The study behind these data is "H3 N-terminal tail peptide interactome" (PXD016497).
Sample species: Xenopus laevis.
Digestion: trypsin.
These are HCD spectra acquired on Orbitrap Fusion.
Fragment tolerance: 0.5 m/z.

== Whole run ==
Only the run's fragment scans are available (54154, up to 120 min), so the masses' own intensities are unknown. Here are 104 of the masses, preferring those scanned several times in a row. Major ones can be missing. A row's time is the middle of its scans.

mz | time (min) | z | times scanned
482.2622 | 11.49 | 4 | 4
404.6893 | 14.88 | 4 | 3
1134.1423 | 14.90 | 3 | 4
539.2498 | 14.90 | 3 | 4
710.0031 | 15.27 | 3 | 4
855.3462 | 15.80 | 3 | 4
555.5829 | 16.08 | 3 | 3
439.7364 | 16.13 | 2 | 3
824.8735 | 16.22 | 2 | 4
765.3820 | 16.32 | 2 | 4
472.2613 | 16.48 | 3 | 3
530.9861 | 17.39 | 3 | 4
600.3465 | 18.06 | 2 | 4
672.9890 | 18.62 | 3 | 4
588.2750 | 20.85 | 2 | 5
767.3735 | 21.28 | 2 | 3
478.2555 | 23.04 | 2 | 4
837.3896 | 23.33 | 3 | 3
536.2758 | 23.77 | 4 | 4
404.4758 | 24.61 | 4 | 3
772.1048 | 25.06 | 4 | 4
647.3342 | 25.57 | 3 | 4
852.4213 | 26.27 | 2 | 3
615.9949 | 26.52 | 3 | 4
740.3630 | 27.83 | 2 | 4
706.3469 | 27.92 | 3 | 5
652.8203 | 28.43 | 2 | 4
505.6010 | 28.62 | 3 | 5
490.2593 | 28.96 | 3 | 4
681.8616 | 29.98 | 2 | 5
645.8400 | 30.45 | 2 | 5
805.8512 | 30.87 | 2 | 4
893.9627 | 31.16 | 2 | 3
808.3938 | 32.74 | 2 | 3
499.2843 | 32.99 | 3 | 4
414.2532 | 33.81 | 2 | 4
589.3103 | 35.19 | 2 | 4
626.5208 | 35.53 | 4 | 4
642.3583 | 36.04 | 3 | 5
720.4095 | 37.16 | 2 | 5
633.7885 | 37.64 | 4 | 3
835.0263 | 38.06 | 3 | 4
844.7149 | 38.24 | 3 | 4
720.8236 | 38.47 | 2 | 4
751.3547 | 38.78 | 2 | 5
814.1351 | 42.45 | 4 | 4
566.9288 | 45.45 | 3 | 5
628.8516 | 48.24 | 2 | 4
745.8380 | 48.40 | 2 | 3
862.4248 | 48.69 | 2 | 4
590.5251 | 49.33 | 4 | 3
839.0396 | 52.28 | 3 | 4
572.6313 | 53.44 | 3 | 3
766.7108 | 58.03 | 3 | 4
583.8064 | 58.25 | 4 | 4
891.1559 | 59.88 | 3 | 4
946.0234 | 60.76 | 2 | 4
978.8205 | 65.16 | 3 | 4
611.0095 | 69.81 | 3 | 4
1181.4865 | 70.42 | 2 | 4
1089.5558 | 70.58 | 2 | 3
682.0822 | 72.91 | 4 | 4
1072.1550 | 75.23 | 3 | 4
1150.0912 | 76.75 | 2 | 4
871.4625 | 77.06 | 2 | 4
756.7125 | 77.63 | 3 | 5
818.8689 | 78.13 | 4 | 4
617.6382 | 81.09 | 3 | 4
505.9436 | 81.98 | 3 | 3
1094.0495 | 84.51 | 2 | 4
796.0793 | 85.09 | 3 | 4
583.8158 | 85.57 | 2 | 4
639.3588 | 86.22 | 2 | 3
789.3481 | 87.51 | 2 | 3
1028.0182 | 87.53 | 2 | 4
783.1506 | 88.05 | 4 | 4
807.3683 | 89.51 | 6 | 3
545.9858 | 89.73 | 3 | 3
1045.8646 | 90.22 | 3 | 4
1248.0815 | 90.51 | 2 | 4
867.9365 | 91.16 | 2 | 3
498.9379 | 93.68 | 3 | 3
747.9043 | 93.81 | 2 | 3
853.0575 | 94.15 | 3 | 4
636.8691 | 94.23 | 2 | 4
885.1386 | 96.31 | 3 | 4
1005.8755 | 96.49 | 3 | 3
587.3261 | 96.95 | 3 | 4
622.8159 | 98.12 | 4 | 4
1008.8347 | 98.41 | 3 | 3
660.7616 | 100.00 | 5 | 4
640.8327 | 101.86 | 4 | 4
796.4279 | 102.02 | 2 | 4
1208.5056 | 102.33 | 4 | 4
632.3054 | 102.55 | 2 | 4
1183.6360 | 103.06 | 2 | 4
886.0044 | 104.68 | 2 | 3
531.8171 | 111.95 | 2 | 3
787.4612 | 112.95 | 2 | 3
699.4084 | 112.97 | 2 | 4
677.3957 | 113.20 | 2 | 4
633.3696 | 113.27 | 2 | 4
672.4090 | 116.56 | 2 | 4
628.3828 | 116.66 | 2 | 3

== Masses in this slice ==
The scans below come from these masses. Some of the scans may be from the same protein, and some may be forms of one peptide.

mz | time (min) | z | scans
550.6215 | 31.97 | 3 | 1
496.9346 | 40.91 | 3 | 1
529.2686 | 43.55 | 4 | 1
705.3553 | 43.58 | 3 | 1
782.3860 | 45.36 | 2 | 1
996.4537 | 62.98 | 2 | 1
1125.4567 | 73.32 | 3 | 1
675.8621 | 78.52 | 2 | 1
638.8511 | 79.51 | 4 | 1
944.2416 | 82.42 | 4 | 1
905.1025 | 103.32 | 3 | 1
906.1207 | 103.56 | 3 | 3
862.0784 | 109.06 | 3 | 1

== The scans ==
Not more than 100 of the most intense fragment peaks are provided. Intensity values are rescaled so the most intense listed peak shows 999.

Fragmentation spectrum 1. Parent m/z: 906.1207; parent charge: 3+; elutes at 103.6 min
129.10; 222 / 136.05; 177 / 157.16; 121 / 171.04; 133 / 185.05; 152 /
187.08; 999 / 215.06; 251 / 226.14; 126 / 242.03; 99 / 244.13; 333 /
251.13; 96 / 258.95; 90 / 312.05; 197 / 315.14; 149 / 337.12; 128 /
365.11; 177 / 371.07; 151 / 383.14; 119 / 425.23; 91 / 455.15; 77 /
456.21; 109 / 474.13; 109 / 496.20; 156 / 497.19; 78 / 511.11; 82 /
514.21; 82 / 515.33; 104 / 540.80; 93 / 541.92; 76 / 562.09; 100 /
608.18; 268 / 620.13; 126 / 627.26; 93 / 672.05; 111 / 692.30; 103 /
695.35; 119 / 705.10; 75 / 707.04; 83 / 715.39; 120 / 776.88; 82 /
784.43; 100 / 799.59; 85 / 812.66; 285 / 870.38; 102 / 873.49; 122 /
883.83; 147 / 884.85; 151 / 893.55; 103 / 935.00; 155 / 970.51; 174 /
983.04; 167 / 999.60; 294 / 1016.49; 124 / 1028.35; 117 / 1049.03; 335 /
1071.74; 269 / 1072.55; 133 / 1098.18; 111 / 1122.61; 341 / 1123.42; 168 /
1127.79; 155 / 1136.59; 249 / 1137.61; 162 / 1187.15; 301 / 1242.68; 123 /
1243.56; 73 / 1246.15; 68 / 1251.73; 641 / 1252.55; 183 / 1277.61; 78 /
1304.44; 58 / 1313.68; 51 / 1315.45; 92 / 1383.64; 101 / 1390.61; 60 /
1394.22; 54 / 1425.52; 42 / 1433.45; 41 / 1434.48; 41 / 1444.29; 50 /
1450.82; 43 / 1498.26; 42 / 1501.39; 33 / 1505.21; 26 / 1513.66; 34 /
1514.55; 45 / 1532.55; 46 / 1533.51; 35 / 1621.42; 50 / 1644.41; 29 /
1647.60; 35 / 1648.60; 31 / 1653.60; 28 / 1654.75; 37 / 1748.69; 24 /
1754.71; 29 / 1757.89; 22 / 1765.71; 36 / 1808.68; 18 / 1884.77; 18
Likeliest peptide: TIEEFVEEARAEGADVFQSPGPIPK - 99%
Marked peaks:
187.08	a2
1251.73	y23^2
1122.61	y21^2
1049.03	y20^2
244.13	y2
1187.15	y22^2
999.60	y19^2
608.18	y6
215.06	b2
129.10	y1-H2O
970.51	y9
935.00	y18^2
226.14	y2-H2O
620.13	b5
1242.68	y23-H2O^2
695.35	y7
870.38	y17^2
511.11	y5
455.15	b4-H2O
1532.55	b14
1533.51	b14 13C
1647.60	b15
1648.60	b15 13C

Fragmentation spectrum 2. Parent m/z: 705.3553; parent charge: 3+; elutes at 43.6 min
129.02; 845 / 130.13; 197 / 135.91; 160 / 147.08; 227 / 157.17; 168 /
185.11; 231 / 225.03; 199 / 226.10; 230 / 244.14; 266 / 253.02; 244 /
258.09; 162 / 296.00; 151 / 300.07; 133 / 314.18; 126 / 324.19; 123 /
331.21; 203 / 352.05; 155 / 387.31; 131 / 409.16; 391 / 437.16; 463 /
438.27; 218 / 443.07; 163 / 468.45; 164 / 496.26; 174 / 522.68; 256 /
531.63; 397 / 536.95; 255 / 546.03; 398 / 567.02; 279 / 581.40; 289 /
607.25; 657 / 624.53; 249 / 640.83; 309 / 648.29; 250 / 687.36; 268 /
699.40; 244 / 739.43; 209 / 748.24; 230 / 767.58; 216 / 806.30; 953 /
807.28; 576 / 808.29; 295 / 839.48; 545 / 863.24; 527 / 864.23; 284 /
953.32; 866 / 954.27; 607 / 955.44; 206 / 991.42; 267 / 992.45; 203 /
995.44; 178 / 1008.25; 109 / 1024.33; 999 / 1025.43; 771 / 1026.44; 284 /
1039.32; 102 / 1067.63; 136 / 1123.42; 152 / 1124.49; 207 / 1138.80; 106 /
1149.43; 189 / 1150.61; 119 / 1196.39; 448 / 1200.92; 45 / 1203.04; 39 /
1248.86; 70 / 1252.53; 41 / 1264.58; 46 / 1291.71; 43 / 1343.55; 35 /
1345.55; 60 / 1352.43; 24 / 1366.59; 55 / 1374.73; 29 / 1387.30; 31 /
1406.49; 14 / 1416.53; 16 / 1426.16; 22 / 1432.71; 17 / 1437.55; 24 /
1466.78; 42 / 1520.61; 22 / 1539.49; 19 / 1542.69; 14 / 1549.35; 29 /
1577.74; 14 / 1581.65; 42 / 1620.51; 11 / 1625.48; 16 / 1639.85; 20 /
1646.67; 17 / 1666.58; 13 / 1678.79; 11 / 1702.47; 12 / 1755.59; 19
Likeliest peptide: LADHPDVDKVAFTGSTEVGR - 99%
Marked peaks:
1024.33	y10
806.30	y8
953.32	y9
1025.43	y10 13C
954.27	y9 13C
807.28	y8 13C
839.48	y16^2
863.24	b8
437.16	b4
546.03	b10^2
409.16	a4
581.40	b11^2
864.23	b8 13C
991.42	b9
648.29	y6
699.40	parent-H2O^3
185.11	b2
748.24	b7
992.45	b9 13C
331.21	y3
496.26	b9^2
443.07	y4-NH3
1123.42	y11
300.07	b3
1366.59	y13
1466.78	b14

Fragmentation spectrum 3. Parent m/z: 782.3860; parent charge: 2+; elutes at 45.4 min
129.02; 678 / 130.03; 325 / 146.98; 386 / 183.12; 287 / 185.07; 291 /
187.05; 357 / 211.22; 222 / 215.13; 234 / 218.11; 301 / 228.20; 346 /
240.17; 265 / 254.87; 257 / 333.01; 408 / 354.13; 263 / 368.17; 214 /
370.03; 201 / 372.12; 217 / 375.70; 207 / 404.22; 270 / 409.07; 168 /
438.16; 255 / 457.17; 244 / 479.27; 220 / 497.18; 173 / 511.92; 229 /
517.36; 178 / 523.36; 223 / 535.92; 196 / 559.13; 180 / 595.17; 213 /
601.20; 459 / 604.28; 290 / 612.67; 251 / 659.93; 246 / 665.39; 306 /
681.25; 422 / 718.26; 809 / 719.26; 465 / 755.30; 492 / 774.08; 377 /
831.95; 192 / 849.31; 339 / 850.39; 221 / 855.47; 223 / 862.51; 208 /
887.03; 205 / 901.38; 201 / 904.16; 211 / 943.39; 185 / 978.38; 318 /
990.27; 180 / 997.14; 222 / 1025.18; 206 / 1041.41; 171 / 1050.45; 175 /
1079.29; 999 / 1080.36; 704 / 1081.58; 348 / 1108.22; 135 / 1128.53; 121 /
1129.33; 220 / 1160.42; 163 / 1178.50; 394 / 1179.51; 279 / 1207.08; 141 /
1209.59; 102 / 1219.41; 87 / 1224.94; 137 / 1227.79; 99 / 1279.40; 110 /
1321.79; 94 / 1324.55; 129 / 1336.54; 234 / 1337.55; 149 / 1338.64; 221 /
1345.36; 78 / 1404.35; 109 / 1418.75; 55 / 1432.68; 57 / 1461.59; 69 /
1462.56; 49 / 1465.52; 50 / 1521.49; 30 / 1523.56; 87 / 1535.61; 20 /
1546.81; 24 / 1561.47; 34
Likeliest peptide: INGTVTENMSLADAK - 99%
Marked peaks:
1079.29	y10
718.26	y7-NH3
1080.36	y10 13C
129.02	y1-H2O
719.26	y7-NH3 13C
333.01	y3
1178.50	y11
146.98	y1
228.20	b2
849.31	y8
978.38	y9
218.11	y2
604.28	y6
1179.51	y11 13C
404.22	y4
659.93	y13-H2O^2
457.17	a5
1336.54	y13
850.39	y8 13C
368.17	b4-H2O
943.39	b9-NH3
517.36	y5
1160.42	b11
1337.55	y13 13C
1279.40	y12
1432.68	y14-H2O

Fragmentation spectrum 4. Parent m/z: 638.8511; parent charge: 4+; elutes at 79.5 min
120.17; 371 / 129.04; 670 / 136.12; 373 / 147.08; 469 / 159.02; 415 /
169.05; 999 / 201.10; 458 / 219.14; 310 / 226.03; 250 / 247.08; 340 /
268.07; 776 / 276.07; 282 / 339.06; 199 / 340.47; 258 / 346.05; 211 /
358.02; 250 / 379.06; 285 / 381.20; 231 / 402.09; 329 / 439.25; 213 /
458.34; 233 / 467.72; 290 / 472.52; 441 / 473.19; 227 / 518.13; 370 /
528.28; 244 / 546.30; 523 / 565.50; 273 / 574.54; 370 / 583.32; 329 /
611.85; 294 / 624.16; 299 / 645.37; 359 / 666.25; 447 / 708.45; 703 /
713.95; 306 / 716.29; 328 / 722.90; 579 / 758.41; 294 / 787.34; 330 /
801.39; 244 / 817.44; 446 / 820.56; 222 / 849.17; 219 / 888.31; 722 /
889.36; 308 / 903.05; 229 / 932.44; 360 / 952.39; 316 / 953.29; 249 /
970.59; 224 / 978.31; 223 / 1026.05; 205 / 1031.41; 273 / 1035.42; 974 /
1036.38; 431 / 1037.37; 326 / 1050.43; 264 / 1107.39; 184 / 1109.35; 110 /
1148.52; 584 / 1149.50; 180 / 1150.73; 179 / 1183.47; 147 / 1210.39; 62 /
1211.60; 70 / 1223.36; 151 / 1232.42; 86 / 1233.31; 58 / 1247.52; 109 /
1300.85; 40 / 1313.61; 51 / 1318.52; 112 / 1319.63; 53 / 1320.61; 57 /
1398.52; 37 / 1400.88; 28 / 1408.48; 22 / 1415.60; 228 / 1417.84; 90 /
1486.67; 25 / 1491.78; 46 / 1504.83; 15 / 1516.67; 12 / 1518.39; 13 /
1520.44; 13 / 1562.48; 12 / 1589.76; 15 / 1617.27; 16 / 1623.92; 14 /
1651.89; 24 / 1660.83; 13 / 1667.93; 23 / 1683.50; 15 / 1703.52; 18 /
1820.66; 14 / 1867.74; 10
Likeliest peptide: ANKPTAPAGSGLAPAVLFATAVHAYR with an M+1 precursor - 99%
Marked peaks:
1035.42	y9
888.31	y8
708.45	y13^2
1148.52	y10
546.30	y4
817.44	y7
472.52	y13^3
1036.38	y9 13C
136.12	imm Y
120.17	imm F
645.37	y5
583.32	b6
716.29	y6
952.39	b11
889.36	y8 13C
624.16	y11^2
528.28	y4-H2O or y15-H2O^3
1415.60	y13
1107.39	b24^2
1149.50	y10 13C
1183.47	y24^2
1318.52	y12
1247.52	y11
1319.63	y12 13C
1300.85	y12-H2O
1486.67	y14
1516.67	b17

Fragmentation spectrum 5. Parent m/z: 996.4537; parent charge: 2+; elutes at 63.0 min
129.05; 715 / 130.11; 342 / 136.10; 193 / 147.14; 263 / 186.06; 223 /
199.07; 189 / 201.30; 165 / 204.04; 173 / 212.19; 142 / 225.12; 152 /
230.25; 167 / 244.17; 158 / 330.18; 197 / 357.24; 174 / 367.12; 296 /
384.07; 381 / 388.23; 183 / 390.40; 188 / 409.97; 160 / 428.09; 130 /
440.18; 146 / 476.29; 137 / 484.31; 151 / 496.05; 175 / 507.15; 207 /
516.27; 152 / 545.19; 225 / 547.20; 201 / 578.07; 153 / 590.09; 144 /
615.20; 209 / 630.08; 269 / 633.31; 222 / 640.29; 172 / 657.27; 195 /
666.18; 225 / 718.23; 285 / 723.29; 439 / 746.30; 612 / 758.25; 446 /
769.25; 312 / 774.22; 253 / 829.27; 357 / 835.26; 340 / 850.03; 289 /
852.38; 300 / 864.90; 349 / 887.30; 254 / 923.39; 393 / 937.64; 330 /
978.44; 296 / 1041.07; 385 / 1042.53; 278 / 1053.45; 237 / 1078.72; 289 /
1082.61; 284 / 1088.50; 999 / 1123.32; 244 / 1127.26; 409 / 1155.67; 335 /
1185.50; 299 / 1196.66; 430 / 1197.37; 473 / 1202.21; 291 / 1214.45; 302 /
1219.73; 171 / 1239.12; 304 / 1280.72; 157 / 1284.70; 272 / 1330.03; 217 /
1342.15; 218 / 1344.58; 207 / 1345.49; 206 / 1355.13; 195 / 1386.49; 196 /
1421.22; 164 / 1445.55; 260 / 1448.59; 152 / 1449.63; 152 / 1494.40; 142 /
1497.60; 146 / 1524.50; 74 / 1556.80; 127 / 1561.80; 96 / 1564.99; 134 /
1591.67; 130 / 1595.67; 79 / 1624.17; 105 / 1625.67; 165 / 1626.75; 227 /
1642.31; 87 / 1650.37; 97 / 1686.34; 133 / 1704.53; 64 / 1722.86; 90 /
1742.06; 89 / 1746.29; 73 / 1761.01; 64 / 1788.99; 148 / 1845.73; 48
Likeliest peptide: [Gln->pyro-Glu]-QGSQYTFSSIEREEYGK - 98%
Marked peaks:
129.05	y1-H2O
1197.37	y10
723.29	y12^2
923.39	b16^2
384.07	b4
367.12	y3 or b4-NH3
1082.61	b10
630.08	b6-H2O
147.14	y1
1445.55	y12
186.06	y2-H2O
1344.58	y11
1345.49	y11 13C
547.20	b5
136.10	imm Y
496.05	y4
204.04	y2
1625.67	b14
1591.67	y13-NH3
1845.73	b16

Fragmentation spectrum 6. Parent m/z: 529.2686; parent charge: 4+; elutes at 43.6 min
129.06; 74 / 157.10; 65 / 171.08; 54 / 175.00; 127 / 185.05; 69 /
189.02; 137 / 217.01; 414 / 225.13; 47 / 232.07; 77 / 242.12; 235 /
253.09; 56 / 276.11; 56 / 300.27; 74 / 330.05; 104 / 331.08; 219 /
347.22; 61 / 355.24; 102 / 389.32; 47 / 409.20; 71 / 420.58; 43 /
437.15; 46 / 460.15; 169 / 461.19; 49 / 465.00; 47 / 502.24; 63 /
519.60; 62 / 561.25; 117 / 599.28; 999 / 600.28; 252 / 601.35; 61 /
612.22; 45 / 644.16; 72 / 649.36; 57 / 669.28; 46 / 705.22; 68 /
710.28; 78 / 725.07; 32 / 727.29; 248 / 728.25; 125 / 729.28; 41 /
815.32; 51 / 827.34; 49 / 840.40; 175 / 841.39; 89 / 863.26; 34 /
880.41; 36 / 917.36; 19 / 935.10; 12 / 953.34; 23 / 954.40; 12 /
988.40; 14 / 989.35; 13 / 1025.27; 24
Same neutral mass as scan 2, in a different charge state and at about the same time. Shared peaks include scan 2's b2, b4, b8, y3 and y9.
Likeliest peptide: LADHPDVDKVAFTGSTEVGR - 99%
Marked peaks:
331.08	y3
460.15	y4
175.00	y1
561.25	y5
232.07	y2
185.05	b2
649.36	b6
461.19	y4 13C
437.15	b4
863.26	b8
953.34	y9
954.40	y9 13C

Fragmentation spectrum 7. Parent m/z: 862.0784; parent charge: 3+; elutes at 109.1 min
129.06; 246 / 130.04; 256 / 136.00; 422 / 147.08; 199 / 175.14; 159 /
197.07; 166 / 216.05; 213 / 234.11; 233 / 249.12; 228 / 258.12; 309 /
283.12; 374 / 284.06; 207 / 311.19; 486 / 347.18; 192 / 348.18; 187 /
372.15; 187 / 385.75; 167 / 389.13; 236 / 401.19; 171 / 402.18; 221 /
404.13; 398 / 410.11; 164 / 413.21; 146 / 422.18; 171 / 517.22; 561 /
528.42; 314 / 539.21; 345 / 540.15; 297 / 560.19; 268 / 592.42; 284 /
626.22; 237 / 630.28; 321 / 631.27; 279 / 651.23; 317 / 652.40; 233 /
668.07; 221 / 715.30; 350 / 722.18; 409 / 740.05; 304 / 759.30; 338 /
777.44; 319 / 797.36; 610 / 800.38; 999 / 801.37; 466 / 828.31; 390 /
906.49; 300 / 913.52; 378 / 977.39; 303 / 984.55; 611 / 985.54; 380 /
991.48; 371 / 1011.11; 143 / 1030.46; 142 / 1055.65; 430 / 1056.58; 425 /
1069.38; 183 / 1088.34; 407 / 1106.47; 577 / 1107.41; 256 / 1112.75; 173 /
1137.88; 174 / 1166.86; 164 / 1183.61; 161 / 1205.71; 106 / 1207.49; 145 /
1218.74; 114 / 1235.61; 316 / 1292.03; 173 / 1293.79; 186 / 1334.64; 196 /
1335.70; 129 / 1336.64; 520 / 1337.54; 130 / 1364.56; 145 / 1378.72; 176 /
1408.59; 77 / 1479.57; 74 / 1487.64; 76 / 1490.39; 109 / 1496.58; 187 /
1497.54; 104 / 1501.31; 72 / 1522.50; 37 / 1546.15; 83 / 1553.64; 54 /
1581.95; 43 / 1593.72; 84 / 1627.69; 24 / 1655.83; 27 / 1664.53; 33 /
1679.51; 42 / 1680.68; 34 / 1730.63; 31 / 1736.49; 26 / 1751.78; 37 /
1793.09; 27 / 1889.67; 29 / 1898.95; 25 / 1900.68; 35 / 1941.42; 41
Likeliest peptide: FYVPPTQDDGGDSVEAFAQNVLSK - 99%
Marked peaks:
1106.47	y10
311.19	b2
136.00	imm Y
1088.34	y21^2
913.52	b17^2
283.12	a2
759.30	y7
740.05	b14^2
977.39	y9
906.49	y8
560.19	y5
130.04	y1-NH3
1107.41	y10 13C
129.06	y1-H2O
234.11	y2
216.05	y2-H2O
147.08	y1
347.18	y3
1137.88	y22^2
410.11	b3
1166.86	b22-H2O^2
1030.46	y20-H2O^2
1205.71	y11
1751.78	y17

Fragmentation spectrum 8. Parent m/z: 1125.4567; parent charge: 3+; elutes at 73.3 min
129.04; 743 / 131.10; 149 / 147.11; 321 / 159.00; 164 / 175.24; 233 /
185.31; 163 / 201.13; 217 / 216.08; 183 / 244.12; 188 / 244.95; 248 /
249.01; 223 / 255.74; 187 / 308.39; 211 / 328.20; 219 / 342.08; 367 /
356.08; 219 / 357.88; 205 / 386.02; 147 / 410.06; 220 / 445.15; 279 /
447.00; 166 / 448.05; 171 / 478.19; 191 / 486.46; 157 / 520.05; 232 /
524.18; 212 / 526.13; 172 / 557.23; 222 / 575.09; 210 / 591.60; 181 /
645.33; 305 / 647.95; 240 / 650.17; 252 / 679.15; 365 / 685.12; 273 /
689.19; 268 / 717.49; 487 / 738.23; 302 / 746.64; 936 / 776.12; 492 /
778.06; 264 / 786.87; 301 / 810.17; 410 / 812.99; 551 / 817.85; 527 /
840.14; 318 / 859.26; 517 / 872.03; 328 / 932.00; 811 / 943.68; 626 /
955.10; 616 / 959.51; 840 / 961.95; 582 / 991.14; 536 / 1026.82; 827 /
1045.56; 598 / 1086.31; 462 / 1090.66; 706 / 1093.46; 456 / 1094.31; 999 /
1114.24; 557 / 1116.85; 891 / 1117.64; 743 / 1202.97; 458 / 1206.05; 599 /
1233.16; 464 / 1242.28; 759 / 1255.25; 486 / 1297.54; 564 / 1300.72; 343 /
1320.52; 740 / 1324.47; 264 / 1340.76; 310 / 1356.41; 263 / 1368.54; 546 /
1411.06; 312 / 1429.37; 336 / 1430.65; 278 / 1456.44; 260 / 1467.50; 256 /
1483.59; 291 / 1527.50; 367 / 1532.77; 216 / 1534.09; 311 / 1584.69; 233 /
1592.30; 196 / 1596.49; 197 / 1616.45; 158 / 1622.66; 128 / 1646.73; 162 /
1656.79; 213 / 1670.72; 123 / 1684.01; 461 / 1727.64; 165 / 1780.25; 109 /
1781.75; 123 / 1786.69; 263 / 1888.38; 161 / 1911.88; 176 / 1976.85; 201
Likeliest peptide: none found

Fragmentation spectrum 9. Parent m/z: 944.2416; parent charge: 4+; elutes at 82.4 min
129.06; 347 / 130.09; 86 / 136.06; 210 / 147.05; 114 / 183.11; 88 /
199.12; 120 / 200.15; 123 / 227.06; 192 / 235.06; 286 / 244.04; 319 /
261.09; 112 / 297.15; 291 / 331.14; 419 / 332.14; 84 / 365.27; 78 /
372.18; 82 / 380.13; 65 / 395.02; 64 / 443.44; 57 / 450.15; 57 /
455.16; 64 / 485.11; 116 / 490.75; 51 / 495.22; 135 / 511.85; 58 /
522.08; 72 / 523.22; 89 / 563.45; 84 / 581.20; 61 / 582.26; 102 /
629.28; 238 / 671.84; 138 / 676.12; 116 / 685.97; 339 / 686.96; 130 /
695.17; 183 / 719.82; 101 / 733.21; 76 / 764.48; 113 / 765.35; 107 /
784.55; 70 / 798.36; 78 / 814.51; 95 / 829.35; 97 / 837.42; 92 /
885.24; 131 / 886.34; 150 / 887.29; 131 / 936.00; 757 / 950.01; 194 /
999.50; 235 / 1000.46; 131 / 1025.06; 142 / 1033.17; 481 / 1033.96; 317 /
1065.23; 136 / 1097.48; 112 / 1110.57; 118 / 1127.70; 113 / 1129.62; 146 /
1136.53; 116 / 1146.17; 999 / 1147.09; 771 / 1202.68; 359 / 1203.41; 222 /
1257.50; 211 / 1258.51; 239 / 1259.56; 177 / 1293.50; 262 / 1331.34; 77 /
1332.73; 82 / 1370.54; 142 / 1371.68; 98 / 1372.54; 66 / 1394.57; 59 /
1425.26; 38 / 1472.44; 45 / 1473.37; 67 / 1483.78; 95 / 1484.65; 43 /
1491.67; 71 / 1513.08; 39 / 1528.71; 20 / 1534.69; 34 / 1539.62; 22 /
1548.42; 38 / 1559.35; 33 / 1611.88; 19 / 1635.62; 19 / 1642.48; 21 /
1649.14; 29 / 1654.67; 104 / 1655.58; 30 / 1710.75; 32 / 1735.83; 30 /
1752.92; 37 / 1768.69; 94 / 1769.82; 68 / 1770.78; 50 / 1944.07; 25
Likeliest peptide: SFDKPTPLLSGNILPEPAKPAQSQSQLSFNSYPSK - 98%
Marked peaks:
1146.17	y21^2
1033.17	y19^2
331.14	y3
1202.68	y22^2
129.06	y1-H2O
685.97	b13^2
235.06	b2
1293.50	b25-H2O^2
629.28	b12^2 or y11^2
999.50	b9
1257.50	y11 or b12
136.06	imm Y
695.17	y6
886.34	b8
1370.54	b13
1065.23	b30^3
1000.46	b9 13C
676.12	b6
147.05	y1
764.48	y21^3
1097.48	y20^2
1654.67	y15-NH3
1371.68	b13 13C
1483.78	b14
1768.69	y16
1769.82	y16 13C
581.20	y5
450.15	a4
1484.65	b14 13C
1655.58	y15-NH3 13C

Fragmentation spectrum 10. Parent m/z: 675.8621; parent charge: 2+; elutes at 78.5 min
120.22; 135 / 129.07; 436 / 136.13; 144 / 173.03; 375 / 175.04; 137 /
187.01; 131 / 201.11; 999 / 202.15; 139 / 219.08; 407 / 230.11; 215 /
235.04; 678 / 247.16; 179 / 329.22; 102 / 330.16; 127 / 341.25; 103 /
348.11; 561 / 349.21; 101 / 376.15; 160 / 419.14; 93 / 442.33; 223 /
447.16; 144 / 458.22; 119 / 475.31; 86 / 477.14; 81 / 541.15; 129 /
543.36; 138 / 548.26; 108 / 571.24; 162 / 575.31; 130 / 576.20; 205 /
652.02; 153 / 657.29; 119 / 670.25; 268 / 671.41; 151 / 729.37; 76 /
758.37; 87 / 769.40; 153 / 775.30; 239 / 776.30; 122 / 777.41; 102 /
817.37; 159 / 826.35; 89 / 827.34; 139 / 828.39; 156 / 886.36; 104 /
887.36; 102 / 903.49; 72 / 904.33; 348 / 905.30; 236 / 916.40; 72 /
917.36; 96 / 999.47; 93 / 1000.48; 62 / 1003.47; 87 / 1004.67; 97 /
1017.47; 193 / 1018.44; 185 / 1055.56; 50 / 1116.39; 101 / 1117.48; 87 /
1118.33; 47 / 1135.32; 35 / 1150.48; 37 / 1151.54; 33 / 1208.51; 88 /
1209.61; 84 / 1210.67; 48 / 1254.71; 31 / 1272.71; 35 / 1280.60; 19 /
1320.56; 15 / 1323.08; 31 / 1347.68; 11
Likeliest peptide: no peptide assigned

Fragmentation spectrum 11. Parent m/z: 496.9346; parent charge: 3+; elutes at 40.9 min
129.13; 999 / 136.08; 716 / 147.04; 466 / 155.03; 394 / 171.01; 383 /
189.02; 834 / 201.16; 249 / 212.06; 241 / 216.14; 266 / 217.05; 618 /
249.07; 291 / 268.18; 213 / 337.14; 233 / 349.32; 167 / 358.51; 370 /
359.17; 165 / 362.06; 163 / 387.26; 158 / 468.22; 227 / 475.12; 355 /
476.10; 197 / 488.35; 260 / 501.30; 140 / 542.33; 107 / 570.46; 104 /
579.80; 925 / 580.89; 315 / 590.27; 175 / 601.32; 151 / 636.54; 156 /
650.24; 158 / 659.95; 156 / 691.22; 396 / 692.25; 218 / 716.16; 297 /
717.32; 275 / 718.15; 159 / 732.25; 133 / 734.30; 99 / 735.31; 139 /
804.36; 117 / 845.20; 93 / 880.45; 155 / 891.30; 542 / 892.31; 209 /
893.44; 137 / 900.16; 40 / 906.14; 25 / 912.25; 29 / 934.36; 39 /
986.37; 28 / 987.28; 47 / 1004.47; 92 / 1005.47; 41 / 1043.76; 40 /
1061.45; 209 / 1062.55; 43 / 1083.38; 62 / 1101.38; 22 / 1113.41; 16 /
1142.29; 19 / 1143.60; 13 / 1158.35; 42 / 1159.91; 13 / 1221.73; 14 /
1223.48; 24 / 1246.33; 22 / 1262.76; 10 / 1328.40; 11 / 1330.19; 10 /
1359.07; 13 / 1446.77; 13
Likeliest peptide: SENPGISITDLSKK - 99%
Marked peaks:
579.80	y11^2
189.02	a2
217.05	b2
891.30	y8
147.04	y1
691.22	y6
475.12	y4
468.22	y13^3 or b5-NH3
692.25	y6 13C
892.31	y8 13C
1061.45	y10
590.27	y5
362.06	y3
636.54	y12^2
804.36	y7
1004.47	y9
987.28	y9-NH3
1062.55	y10 13C
1158.35	y11
1005.47	y9 13C

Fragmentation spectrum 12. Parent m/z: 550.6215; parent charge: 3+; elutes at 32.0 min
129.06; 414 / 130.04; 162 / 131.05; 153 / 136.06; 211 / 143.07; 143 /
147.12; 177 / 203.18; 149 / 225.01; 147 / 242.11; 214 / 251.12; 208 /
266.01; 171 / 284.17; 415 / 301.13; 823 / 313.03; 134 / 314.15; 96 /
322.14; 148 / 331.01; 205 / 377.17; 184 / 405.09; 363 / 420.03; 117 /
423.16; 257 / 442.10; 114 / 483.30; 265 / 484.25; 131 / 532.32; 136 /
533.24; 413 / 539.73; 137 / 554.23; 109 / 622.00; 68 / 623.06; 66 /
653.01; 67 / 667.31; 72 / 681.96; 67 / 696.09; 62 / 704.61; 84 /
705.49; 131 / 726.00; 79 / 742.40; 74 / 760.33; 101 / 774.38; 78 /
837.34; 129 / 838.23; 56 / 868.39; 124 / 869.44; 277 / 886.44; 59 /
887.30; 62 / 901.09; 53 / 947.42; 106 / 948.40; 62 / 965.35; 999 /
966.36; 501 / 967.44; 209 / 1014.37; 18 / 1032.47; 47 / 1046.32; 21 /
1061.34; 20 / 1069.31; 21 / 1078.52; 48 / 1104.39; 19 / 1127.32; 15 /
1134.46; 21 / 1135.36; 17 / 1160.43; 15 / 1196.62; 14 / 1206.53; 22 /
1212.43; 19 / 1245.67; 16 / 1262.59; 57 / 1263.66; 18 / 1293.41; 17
Likeliest peptide: LQDSQIPSVDRTYK - 99%
Marked peaks:
965.35	y8
966.36	y8 13C
284.17	y4^2
129.06	y1-H2O
533.24	b10-H2O^2
869.44	b8
483.30	y8^2
242.11	b2
136.06	imm Y
147.12	y1
225.01	b2-NH3
539.73	y9^2
868.39	y7
554.23	b5-H2O
667.31	b6-H2O
696.09	y12-H2O^2
1078.52	y9
1206.53	y10

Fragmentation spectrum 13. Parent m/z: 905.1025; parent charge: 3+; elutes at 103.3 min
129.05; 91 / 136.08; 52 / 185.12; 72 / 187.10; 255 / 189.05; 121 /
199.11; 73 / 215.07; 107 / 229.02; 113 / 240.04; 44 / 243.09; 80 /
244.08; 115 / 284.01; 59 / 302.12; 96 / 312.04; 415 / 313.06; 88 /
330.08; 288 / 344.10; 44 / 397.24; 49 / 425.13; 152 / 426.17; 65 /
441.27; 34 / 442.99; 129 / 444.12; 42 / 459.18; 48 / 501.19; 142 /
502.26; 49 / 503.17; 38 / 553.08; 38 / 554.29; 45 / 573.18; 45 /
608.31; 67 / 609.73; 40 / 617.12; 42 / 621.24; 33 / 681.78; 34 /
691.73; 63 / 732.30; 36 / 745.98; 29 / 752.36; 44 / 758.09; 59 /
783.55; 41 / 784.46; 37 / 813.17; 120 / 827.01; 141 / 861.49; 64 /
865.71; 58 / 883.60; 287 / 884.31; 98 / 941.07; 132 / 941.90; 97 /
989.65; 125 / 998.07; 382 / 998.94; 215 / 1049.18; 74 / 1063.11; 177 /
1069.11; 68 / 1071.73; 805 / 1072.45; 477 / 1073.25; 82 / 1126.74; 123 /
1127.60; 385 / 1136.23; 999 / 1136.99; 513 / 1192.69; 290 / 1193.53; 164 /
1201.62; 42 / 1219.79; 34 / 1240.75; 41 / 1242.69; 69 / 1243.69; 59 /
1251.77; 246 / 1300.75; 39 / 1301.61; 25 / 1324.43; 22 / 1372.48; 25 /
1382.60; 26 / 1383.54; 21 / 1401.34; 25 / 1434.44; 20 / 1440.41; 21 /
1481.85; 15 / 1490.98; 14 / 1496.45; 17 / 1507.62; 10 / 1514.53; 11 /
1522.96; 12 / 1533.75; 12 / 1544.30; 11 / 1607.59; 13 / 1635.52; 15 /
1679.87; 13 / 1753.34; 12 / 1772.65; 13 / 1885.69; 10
Likeliest peptide: [Acetyl]-ADTLEFNDIYQEVKGSMNDGRLR - 99%
Marked peaks:
1136.23	y19^2
1071.73	y18^2
312.04	b3-H2O
998.07	y17^2
1192.69	y20^2
330.08	b3
883.60	y15^2 or b15^2
425.13	b4-H2O
501.19	y4
827.01	y14^2
941.07	y16^2
442.99	b4
229.02	b2
302.12	a3
136.08	imm Y
502.26	y4 13C
554.29	b5-H2O
1300.75	y22^2
732.30	b12-H2O^2

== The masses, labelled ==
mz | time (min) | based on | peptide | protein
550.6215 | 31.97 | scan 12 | LQDSQIPSVDRTYK | LOC414586 protein (Q6NTJ6)
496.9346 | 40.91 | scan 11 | SENPGISITDLSKK | ssrp1
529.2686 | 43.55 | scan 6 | LADHPDVDKVAFTGSTEVGR | LOC414586 protein (Q6NTJ6)
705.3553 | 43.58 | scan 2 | LADHPDVDKVAFTGSTEVGR | LOC414586 protein (Q6NTJ6)
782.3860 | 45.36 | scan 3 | INGTVTENMSLADAK | tjp1.S
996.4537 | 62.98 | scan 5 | [Gln->pyro-Glu]-QGSQYTFSSIEREEYGK | ssrp1
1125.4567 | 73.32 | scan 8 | not assigned | -
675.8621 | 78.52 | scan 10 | not assigned | -
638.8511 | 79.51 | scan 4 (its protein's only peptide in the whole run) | ANKPTAPAGSGLAPAVLFATAVHAYR with an M+1 precursor | fkbp15.L (rests on one peptide)
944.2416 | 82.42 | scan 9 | SFDKPTPLLSGNILPEPAKPAQSQSQLSFNSYPSK | a variant or close relative of tjp1.S
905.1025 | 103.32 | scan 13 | [Acetyl]-ADTLEFNDIYQEVKGSMNDGRLR | ssrp1
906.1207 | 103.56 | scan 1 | TIEEFVEEARAEGADVFQSPGPIPK | LOC414586 protein (Q6NTJ6)
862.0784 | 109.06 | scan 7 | FYVPPTQDDGGDSVEAFAQNVLSK | ssrp1

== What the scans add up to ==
- Scans 1, 2, 6 and 12: 3 peptides of LOC414586 protein (LOC414586, Q6NTJ6). These scans cover residues 241-260, 360-384 and 538-551 of its 830 residues.
- Scans 3 and 9: 2 peptides of Zona occludens protein 1 (tjp1.S, A0A8J1MLR4) or of its close relatives.
- Scans 5, 7, 11 and 13: 4 peptides of FACT complex subunit SSRP1 (ssrp1, Q9W602). These scans cover residues 2-24, 165-188, 397-413 and 561-574 of its 693 residues.